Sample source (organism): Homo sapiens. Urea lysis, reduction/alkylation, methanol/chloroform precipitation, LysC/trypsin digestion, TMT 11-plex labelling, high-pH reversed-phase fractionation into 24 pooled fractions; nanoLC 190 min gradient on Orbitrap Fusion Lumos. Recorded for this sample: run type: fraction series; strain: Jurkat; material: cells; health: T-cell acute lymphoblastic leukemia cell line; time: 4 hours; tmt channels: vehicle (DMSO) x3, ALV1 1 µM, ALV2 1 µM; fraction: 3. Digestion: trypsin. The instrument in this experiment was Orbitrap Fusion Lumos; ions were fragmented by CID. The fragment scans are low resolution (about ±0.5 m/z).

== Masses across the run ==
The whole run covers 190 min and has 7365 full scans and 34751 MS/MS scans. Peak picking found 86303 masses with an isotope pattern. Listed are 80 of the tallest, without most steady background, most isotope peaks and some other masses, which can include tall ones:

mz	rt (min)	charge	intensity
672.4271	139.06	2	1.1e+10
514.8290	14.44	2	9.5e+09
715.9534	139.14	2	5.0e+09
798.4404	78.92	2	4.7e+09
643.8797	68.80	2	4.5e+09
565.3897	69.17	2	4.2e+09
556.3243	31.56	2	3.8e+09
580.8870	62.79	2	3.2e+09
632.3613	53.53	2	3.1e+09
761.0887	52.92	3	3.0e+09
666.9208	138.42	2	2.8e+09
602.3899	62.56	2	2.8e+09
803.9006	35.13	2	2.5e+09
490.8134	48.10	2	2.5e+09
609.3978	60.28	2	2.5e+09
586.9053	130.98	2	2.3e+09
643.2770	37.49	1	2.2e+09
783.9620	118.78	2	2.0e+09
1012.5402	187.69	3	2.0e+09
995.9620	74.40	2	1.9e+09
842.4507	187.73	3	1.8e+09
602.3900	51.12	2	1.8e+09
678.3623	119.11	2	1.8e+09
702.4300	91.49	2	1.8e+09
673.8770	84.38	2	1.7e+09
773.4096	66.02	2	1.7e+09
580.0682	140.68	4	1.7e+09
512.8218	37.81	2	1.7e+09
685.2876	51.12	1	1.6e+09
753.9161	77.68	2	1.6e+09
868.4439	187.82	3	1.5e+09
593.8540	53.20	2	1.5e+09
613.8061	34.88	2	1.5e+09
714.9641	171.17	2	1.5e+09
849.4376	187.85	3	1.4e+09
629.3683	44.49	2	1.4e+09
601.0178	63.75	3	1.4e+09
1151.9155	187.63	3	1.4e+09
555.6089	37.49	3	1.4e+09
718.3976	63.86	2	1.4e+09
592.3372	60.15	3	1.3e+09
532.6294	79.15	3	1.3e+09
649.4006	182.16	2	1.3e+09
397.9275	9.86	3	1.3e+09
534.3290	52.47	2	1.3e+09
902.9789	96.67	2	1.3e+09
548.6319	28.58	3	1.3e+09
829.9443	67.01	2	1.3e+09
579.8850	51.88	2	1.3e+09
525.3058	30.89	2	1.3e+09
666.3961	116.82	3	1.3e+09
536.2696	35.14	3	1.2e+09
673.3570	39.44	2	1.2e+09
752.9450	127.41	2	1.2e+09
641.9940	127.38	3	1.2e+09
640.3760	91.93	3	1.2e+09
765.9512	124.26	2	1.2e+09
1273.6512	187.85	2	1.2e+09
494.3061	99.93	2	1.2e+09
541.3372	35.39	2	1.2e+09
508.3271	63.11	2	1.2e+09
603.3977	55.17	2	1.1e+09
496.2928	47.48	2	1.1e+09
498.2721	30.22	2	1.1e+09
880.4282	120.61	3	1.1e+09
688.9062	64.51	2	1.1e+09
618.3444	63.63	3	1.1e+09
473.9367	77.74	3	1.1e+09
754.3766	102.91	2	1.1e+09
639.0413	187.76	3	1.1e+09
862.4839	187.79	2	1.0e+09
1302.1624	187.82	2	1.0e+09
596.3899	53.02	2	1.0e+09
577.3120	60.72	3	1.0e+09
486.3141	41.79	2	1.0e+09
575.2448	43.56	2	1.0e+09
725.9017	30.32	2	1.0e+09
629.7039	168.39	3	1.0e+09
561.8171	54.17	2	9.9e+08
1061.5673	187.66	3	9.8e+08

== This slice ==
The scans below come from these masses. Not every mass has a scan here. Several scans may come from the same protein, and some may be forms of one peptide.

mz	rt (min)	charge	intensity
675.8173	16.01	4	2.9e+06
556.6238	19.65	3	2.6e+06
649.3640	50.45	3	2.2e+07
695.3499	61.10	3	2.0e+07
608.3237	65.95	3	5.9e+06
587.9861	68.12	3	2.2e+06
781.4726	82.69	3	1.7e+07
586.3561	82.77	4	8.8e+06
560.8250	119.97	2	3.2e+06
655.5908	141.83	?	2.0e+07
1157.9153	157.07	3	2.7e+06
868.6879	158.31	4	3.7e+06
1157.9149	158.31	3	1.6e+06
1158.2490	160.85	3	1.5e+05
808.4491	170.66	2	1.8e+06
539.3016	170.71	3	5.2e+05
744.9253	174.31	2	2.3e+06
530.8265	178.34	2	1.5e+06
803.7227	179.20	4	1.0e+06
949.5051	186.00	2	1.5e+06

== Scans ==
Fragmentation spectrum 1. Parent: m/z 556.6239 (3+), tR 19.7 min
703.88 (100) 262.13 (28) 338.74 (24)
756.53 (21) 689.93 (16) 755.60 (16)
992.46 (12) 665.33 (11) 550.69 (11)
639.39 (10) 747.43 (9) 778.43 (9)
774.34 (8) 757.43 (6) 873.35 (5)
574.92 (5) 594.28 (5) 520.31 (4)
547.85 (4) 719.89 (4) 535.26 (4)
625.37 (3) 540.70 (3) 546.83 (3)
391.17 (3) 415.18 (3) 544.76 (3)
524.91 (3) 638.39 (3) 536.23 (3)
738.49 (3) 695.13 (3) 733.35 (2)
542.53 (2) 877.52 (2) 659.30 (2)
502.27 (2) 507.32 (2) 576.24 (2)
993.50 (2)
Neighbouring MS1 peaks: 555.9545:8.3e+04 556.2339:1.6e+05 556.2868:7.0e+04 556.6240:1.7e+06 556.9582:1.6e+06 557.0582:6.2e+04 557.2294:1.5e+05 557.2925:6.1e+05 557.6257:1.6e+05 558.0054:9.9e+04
Putative IDs:
* (+229.16)-YNSALVDREESR (99%)
Interpreted peaks: y2 = 262.13; y5++ = 338.74; y3 = 391.17; b2 = 507.32; y4 = 520.31; prec-H2O+++ = 550.69; b8++ = 574.92; b3-H2O = 576.24; b3 = 594.28; y11++ = 638.39; b9++ = 639.39; y5-NH3 = 659.30; b4 = 665.33; b10++ = 703.88; b11-H2O++ = 738.49; b11++ = 747.43; y6-NH3 = 774.34; b5 = 778.43; y7-NH3 = 873.35; b6 = 877.52; b7 = 992.46; b7 isotope = 993.50

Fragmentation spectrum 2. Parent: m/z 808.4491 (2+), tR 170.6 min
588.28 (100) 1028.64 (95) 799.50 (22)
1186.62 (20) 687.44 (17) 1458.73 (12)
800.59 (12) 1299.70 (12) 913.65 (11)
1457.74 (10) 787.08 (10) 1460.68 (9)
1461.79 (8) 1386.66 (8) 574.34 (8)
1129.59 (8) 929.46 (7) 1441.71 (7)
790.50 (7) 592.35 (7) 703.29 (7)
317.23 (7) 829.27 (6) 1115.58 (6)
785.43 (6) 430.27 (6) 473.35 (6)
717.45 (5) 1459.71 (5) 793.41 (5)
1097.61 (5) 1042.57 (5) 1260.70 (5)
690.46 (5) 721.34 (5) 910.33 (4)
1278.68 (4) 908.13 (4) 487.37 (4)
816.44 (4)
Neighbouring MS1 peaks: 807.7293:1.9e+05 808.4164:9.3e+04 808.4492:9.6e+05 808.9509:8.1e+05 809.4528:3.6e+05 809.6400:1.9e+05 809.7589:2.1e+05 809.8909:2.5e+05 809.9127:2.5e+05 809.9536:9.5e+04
Putative IDs:
* (+229.16)-SLGSLLLDSYYR (99%)
Interpreted peaks: b1 = 317.23; b2 = 430.27; b3 = 487.37; b4 = 574.34; y4 = 588.28; b5 = 687.44; y5 = 703.29; prec-H2O++ = 799.50; y6 = 816.44; b7 = 913.65; y7 = 929.46; b8 = 1028.64; y8 = 1042.57; b9-H2O = 1097.61; b9 = 1115.58; y9 = 1129.59; y10 = 1186.62; b10-H2O = 1260.70; b10 = 1278.68; y11 = 1299.70; b11 = 1441.71

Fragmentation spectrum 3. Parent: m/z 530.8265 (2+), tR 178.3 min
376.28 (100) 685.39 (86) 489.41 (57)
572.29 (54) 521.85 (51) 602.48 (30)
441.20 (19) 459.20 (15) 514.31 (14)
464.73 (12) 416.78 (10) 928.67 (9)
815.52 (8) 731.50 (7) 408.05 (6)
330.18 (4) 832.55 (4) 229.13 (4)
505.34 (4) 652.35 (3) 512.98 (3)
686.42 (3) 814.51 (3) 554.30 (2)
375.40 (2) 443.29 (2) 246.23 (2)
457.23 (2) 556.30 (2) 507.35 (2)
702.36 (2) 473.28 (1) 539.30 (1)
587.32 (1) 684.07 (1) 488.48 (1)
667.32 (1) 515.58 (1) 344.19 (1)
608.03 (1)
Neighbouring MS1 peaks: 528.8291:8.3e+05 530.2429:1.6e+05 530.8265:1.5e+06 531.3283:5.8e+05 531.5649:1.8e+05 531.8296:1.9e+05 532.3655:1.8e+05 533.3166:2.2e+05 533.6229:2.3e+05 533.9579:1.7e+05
Putative IDs:
* (+42.01)-STLLDIK(+229.16) (85%)
* (+42.01)-STLDLIK(+229.16) (5%)
The order of two neighbouring residues is in doubt.
Interpreted peaks for the first candidate: y1 = 376.28; y2 = 489.41; prec-H2O++ = 521.85; b5 = 572.29; b6 = 685.39; b6 isotope = 686.42

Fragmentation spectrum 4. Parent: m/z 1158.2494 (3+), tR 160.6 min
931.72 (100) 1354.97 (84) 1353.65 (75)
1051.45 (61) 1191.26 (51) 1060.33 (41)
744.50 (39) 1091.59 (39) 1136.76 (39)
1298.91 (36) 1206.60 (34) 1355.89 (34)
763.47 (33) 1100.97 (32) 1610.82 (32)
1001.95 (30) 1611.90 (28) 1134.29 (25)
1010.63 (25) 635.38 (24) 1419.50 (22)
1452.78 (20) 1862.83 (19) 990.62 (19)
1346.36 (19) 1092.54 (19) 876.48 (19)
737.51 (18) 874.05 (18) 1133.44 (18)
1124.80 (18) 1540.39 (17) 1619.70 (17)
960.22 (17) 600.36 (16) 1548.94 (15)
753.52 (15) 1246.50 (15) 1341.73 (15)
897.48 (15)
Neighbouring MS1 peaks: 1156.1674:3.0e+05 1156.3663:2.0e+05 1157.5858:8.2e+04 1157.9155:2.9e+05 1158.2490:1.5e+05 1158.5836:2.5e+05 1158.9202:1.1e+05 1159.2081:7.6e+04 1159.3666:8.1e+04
Putative IDs:
* (+229.16)-GDVVHC(+57.02)WYTGTLQDGTVFDTNIQTSAK(+229.16) at M+1 (99%)
Interpreted peaks: b4 = 600.36; y4 = 635.38; b5 = 737.51; b11++ = 753.52; y5 = 763.47; b13++ = 874.05; y6 = 876.48; b6 = 897.48; b14++ = 931.72; b15++ = 960.22; y7 = 990.62; b16-NH3++ or b16-H2O++ = 1001.95; b16++ = 1010.63; b17-H2O++ or b17-NH3++ = 1051.45; b17++ = 1060.33; y8 = 1091.59; y8 isotope = 1092.54; b18-H2O++ = 1124.80; b18++ = 1133.44; b19++ = 1191.26; y9 = 1206.60; b8 = 1246.50; b21++ = 1298.91; b22-H2O++ = 1346.36; y10 = 1353.65; b22++ = 1354.97; b23++ = 1419.50; y11 = 1452.78; b26++ = 1548.94; y13 = 1610.82; y13 isotope = 1611.90

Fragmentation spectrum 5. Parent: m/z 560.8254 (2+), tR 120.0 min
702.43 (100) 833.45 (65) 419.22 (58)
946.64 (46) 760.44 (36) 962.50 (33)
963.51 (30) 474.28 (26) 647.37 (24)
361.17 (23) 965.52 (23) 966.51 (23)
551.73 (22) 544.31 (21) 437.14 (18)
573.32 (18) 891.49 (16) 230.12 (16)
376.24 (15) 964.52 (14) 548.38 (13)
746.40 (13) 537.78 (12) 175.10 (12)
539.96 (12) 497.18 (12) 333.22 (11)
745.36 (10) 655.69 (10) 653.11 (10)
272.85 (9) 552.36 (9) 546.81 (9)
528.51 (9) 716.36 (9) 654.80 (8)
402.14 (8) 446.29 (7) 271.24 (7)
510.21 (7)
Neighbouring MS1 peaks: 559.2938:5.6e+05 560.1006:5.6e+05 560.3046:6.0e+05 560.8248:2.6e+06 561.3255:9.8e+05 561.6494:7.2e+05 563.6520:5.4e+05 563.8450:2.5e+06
Putative IDs:
* (+229.16)-MIVEMLR (99%)
Interpreted peaks: y1 = 175.10; y2-NH3 = 271.24; a1 = 333.22; b1 = 361.17; y3-NH3 = 402.14; y3 = 419.22; a2 = 446.29; b2 = 474.28; y4 = 548.38; prec-H2O++ = 551.73; b3 = 573.32; y5 = 647.37; b4 = 702.43; y6 = 760.44; b5 = 833.45; b6 = 946.64

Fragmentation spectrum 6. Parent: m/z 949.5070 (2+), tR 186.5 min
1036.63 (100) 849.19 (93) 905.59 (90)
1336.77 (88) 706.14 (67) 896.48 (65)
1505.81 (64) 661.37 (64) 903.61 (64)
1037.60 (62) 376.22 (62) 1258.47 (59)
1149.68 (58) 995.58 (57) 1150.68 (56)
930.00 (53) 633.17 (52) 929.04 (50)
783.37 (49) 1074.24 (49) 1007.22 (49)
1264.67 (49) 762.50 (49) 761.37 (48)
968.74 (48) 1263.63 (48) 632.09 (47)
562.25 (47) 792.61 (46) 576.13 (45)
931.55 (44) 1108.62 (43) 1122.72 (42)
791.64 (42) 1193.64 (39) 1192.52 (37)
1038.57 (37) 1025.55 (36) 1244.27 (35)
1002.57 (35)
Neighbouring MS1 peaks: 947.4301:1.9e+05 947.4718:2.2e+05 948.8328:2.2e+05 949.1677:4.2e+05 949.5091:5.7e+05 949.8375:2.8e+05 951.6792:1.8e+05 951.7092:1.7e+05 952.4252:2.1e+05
Putative IDs:
* (+229.16)-YYLNLVLIDEEER (99%)
Interpreted peaks: y4 = 562.25; b4 = 783.37; b5 = 896.48; y7 = 903.61; b6 = 995.58; y8 = 1002.57; b7 = 1108.62; b9 = 1336.77; y12 = 1505.81

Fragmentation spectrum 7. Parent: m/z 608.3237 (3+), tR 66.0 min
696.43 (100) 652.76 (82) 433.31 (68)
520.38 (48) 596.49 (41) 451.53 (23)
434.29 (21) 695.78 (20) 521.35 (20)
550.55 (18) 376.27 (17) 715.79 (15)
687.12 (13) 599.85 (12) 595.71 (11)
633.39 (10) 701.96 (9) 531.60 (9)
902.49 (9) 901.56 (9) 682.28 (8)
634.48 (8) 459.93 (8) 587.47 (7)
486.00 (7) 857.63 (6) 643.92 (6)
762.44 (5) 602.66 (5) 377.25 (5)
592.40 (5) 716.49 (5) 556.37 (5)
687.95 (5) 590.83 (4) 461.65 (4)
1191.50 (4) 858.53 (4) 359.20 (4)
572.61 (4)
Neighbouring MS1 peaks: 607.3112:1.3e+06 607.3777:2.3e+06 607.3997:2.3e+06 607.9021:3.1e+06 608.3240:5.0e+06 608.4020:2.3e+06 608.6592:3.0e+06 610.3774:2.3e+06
Putative IDs:
* (+229.16)-AAALC(+57.02)NAC(+57.02)ELSGK(+229.16) (99%)
Interpreted peaks: y1 = 376.27; y1 isotope = 377.25; y2 = 433.31; y2 isotope = 434.29; b7++ = 451.53; y6++ = 461.65; y3 = 520.38; y3 isotope = 521.35; b8++ = 531.60; b4 = 556.37; b9++ = 595.71; prec-H2O+++ = 602.66; y4 = 633.39; b10++ = 652.76; b11-H2O++ = 687.12; b11++ = 695.78; b5 = 716.49; y5 = 762.44; b7 = 901.56

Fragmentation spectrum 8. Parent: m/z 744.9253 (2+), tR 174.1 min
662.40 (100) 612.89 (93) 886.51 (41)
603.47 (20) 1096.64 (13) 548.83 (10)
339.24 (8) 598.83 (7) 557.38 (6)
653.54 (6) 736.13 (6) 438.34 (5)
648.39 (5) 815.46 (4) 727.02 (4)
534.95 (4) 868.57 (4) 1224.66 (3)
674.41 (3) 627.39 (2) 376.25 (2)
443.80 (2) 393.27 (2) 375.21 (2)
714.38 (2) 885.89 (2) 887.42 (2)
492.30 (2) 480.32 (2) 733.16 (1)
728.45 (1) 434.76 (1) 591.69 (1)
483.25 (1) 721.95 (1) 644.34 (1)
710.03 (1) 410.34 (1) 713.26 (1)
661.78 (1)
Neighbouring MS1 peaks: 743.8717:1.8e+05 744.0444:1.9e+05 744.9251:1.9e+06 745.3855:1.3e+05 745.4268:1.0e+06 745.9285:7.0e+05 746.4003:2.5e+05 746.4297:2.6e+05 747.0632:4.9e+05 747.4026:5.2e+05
Putative IDs:
* (+229.16)-IHFSTAPIQVF (99%)
Interpreted peaks: y3-H2O = 375.21; y3-NH3 = 376.25; y3 = 393.27; b6++ = 443.80; b2 = 480.32; b8++ = 548.83; y5 = 603.47; b9++ = 612.89; b3 = 627.39; b10++ = 662.40; y6 = 674.41; b4 = 714.38; prec-H2O++ = 736.13; b5 = 815.46; b6-H2O = 868.57; b6 = 886.51; b6 isotope = 887.42; b8 = 1096.64; b9 = 1224.66

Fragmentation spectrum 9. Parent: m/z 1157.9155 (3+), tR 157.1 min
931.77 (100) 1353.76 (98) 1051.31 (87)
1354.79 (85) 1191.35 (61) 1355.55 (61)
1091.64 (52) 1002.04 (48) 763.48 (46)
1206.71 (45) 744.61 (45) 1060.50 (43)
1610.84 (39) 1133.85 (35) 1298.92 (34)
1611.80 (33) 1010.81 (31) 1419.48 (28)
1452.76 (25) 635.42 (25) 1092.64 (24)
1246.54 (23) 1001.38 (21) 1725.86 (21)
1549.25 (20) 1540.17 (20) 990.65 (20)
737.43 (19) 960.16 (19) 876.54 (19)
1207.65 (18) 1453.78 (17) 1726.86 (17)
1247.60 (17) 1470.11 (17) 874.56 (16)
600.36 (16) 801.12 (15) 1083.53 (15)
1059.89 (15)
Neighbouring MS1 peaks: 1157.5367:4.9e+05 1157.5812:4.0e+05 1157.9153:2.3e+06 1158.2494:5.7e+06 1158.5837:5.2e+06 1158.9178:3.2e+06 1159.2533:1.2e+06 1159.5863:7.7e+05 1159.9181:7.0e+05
Putative IDs:
* (+229.16)-GDVVHC(+57.02)WYTGTLQDGTVFDTNIQTSAK(+229.16) (99%)
Interpreted peaks: b4 = 600.36; y4 = 635.42; b5 = 737.43; y5 = 763.48; y6 = 876.54; b14++ = 931.77; b15++ = 960.16; y7 = 990.65; b16++ = 1010.81; b17++ = 1060.50; b7 = 1083.53; y8 = 1091.64; y8 isotope = 1092.64; b18++ = 1133.85; b19++ = 1191.35; y9 = 1206.71; y9 isotope = 1207.65; b8 = 1246.54; b8 isotope = 1247.60; b21++ = 1298.92; y10 = 1353.76; y10 isotope = 1354.79; b23++ = 1419.48; y11 = 1452.76; y11 isotope = 1453.78; b24++ = 1470.11; b26-H2O++ or b26-NH3++ = 1540.17; y13 = 1610.84; y13 isotope = 1611.80; y14 = 1725.86; y14 isotope = 1726.86

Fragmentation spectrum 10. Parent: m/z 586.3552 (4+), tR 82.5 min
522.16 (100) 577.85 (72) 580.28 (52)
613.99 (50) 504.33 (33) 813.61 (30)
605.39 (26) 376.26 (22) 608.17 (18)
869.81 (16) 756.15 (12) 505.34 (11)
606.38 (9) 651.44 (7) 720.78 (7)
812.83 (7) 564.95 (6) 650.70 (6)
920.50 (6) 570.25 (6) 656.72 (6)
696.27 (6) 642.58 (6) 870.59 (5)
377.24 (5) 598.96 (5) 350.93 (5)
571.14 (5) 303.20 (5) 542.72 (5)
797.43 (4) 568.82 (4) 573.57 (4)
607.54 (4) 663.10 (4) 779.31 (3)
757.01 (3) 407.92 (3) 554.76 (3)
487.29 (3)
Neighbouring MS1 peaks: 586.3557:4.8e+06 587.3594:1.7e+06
Putative IDs:
* (+229.16)-LTAGLK(+229.16)PGQDANLTQK(+229.16) (99%)
Interpreted peaks: y3++ = 303.20; y1 = 376.26; y1 isotope = 377.24; y2 = 504.33; y2 isotope = 505.34; b6++ = 522.16; b8++ = 598.96; y3 = 605.39; y3 isotope = 606.38; b9++ = 663.10; b11++ = 756.15; b13++ = 869.81

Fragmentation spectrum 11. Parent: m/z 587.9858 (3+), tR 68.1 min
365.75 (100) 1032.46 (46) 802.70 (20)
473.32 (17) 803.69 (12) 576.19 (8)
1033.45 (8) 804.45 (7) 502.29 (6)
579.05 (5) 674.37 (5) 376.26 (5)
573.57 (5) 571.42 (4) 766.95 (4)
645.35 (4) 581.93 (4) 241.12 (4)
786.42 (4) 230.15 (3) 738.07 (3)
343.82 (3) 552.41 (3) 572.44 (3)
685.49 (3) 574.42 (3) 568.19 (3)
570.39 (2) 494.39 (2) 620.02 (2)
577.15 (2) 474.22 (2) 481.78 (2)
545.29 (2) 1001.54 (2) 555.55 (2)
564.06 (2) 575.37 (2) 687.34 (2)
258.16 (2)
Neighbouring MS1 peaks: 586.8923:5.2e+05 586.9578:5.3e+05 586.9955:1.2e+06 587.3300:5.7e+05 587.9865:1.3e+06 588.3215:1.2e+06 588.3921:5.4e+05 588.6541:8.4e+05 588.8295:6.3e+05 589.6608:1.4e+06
Putative IDs:
* (+229.16)-YMYVMDTRPK(+229.16) (99%)
Interpreted peaks: y4++ = 365.75; y1 = 376.26; y2 = 473.32; y2 isotope = 474.22; y8++ = 620.02; b8++ = 645.35; b3 = 687.34; b4 = 786.42; b6 = 1032.46; b6 isotope = 1033.45

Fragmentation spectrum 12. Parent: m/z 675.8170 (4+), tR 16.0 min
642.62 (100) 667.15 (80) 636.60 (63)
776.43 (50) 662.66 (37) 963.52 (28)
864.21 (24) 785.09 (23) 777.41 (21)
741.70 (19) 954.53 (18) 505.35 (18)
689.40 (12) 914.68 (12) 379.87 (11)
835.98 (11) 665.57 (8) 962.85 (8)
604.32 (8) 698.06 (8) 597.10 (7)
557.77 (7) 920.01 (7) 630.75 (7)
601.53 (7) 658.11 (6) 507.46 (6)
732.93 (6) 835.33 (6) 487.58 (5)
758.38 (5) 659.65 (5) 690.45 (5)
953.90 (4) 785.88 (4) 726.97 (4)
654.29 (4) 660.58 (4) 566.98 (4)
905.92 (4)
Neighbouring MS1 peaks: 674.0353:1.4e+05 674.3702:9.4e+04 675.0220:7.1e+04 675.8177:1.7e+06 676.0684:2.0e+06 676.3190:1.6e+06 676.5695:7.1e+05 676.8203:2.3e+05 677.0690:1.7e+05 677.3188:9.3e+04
Putative IDs:
* (+229.16)-SSTPSSPTGTSSSDSGGHHIGWGER (99%)
Interpreted peaks: b3 = 505.35; y5 = 604.32; y19+++ = 642.62; b5 = 689.40; b5 isotope = 690.45; y14++ = 741.70; b6-H2O = 758.38; b6 = 776.43; b6 isotope = 777.41; y15++ = 785.09; y16++ = 835.33; y17++ = 864.21; y18++ = 914.68

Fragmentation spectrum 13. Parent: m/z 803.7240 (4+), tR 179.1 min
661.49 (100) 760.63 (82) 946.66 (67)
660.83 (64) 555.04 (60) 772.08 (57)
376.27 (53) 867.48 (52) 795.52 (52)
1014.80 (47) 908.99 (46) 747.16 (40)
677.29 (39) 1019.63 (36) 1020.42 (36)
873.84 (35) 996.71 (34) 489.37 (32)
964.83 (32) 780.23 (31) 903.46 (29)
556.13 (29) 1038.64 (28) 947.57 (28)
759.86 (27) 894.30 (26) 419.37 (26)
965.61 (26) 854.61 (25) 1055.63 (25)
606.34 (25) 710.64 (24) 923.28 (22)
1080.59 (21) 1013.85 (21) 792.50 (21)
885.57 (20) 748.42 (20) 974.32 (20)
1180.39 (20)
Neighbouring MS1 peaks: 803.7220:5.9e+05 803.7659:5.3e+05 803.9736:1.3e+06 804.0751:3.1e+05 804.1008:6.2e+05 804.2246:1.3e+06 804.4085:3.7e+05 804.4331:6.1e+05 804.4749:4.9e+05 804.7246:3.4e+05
Putative IDs:
* (+229.16)-FSTSVK(+229.16)PDVVVQVTVLAENNHIK(+229.16) (90%)
Interpreted peaks: y1 = 376.27; y2 = 489.37; b6++ = 555.04; b8++ = 660.83; b9++ = 710.64; b10++ = 759.86; y5 = 854.61; b12++ = 873.84; b13++ = 923.28; y15++ = 946.66; a6 = 1080.59

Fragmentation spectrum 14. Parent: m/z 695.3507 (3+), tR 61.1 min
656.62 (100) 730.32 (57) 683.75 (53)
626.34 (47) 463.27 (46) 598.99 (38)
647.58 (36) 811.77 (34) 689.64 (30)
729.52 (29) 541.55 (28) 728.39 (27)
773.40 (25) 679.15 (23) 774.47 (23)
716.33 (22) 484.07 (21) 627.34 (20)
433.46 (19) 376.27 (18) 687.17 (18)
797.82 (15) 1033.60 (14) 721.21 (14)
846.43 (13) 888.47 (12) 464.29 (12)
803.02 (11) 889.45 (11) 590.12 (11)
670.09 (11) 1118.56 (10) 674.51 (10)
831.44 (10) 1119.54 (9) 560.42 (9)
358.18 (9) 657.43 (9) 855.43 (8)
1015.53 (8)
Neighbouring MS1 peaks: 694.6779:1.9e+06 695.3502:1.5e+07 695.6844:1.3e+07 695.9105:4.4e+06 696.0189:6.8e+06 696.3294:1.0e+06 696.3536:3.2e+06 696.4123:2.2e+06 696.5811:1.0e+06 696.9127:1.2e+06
Putative IDs:
* (+229.16)-GVNLDHTDDDFYSK(+229.16) (99%)
Interpreted peaks: a2 or y1-H2O = 358.18; y1 = 376.27; b6++ = 433.46; y2 = 463.27; y2 isotope = 464.29; b7++ = 484.07; b8++ = 541.55; b9++ = 598.99; y3 = 626.34; y3 isotope = 627.34; b10++ = 656.62; y9++ = 679.15; prec-H2O+++ = 689.64; b5 = 728.39; b11++ = 730.32; y4 = 773.40; b12++ = 811.77; y5 = 888.47; y7 = 1118.56

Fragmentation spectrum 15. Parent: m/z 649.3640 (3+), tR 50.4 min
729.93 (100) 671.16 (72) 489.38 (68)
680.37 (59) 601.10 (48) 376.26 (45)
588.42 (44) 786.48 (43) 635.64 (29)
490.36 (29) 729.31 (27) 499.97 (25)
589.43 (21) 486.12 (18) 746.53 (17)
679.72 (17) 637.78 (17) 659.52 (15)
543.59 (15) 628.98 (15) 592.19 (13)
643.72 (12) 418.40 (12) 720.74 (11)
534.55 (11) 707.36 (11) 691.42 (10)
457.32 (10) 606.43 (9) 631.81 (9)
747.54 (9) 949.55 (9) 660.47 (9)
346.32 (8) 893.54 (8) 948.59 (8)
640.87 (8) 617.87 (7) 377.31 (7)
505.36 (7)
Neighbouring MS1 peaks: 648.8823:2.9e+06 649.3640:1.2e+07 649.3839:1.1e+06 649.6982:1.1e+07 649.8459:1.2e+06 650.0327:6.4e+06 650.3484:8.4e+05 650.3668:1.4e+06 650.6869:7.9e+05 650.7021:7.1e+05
Putative IDs:
* (+229.16)-NLPHSGYSDSAVLK(+229.16) (99%)
Interpreted peaks: b4++ = 346.32; y1 = 376.26; y1 isotope = 377.31; b6++ = 418.40; b2 = 457.32; y2 = 489.38; y2 isotope = 490.36; b7++ = 499.97; b8++ = 543.59; y3 = 588.42; y3 isotope = 589.43; b9++ = 601.10; prec-H2O+++ = 643.72; y4 = 659.52; b11++ = 679.72; b4 = 691.42; b12++ = 729.31; y5 = 746.53; y5 isotope = 747.54; y7 = 948.59

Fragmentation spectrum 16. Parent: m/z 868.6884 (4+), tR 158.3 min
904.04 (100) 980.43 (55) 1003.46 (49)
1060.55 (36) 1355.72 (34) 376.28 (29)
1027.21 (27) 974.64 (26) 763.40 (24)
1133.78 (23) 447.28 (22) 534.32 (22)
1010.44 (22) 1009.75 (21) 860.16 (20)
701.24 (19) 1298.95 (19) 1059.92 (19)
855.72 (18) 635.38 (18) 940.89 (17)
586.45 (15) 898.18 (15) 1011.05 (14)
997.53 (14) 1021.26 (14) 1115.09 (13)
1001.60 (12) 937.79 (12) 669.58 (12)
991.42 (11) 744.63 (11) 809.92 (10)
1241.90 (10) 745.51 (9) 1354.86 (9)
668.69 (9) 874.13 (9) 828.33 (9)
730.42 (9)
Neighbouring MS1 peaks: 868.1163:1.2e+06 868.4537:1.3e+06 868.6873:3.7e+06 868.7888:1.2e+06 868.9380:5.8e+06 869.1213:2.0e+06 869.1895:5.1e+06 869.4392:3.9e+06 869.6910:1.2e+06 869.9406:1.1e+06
Same neutral mass as scan 9, at another charge. The peaks in common include scan 9's b16++, b18++, b21++, y4 and y5.
Putative IDs:
* (+229.16)-GDVVHC(+57.02)WYTGTLQDGTVFDTNIQTSAK(+229.16) (99%)
Interpreted peaks: y1 = 376.28; y2 = 447.28; y3 = 534.32; y4 = 635.38; y5 = 763.40; b12++ = 809.92; b13++ = 874.13; y24+++ = 991.42; b16-H2O++ = 1001.60; b16++ = 1010.44; b17++ = 1059.92; b18++ = 1133.78; b20++ = 1241.90; b21++ = 1298.95

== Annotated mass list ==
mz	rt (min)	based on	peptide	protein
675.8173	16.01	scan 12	(+229.16)-SSTPSSPTGTSSSDSGGHHIGWGER	PHKA2
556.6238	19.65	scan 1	(+229.16)-YNSALVDREESR	KIF15
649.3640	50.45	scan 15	(+229.16)-NLPHSGYSDSAVLK(+229.16)	MATR3
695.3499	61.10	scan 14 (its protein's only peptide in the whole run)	(+229.16)-GVNLDHTDDDFYSK(+229.16)	GRK5 (rests on one peptide)
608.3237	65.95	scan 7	(+229.16)-AAALC(+57.02)NAC(+57.02)ELSGK(+229.16)	TRAPPC11
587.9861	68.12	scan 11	(+229.16)-YMYVMDTRPK(+229.16)	MTMR6
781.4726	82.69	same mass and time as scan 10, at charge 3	(+229.16)-LTAGLK(+229.16)PGQDANLTQK(+229.16)	TRAPPC11
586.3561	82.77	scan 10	(+229.16)-LTAGLK(+229.16)PGQDANLTQK(+229.16)	TRAPPC11
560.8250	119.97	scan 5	(+229.16)-MIVEMLR	PHKA2 (or a close relative)
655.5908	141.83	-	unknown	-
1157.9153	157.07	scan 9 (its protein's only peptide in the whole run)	(+229.16)-GDVVHC(+57.02)WYTGTLQDGTVFDTNIQTSAK(+229.16)	FKBP3 (rests on one peptide)
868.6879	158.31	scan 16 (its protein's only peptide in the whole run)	(+229.16)-GDVVHC(+57.02)WYTGTLQDGTVFDTNIQTSAK(+229.16)	FKBP3 (rests on one peptide)
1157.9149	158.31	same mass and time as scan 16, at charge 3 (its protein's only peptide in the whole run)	(+229.16)-GDVVHC(+57.02)WYTGTLQDGTVFDTNIQTSAK(+229.16)	FKBP3 (rests on one peptide)
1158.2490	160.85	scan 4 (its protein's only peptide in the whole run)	(+229.16)-GDVVHC(+57.02)WYTGTLQDGTVFDTNIQTSAK(+229.16) at M+1	FKBP3 (rests on one peptide)
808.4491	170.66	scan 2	(+229.16)-SLGSLLLDSYYR	MTMR6
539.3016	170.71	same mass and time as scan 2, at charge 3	(+229.16)-SLGSLLLDSYYR	MTMR6
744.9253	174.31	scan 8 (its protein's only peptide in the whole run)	(+229.16)-IHFSTAPIQVF	PPP1R9B (rests on one peptide)
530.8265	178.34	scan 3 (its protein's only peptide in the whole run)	(+42.01)-STLLDIK(+229.16)	BAIAP3 (rests on one peptide)
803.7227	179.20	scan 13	(+229.16)-FSTSVK(+229.16)PDVVVQVTVLAENNHIK(+229.16)	PHKA2
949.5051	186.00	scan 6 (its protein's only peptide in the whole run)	(+229.16)-YYLNLVLIDEEER	VPS26B (rests on one peptide)

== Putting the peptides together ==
- Scans 2 and 11: 2 peptides of Phosphatidylinositol-3,5-bisphosphate 3-phosphatase MTMR6 (MTMR6, Q9Y217). These scans cover residues 233-242 and 348-359 of its 621 residues.
- Scans 5, 12 and 13: 3 peptides of Phosphorylase b kinase regulatory subunit alpha, liver isoform (PHKA2, P46019). These scans cover residues 430-452, 538-544 and 1039-1063 of its 1235 residues. 1 of the peptides could also come from a close relative.
- Scans 7 and 10: 2 peptides of Trafficking protein particle complex subunit 11 (TRAPPC11, Q7Z392). These scans cover residues 158-170 and 789-804 of its 1133 residues.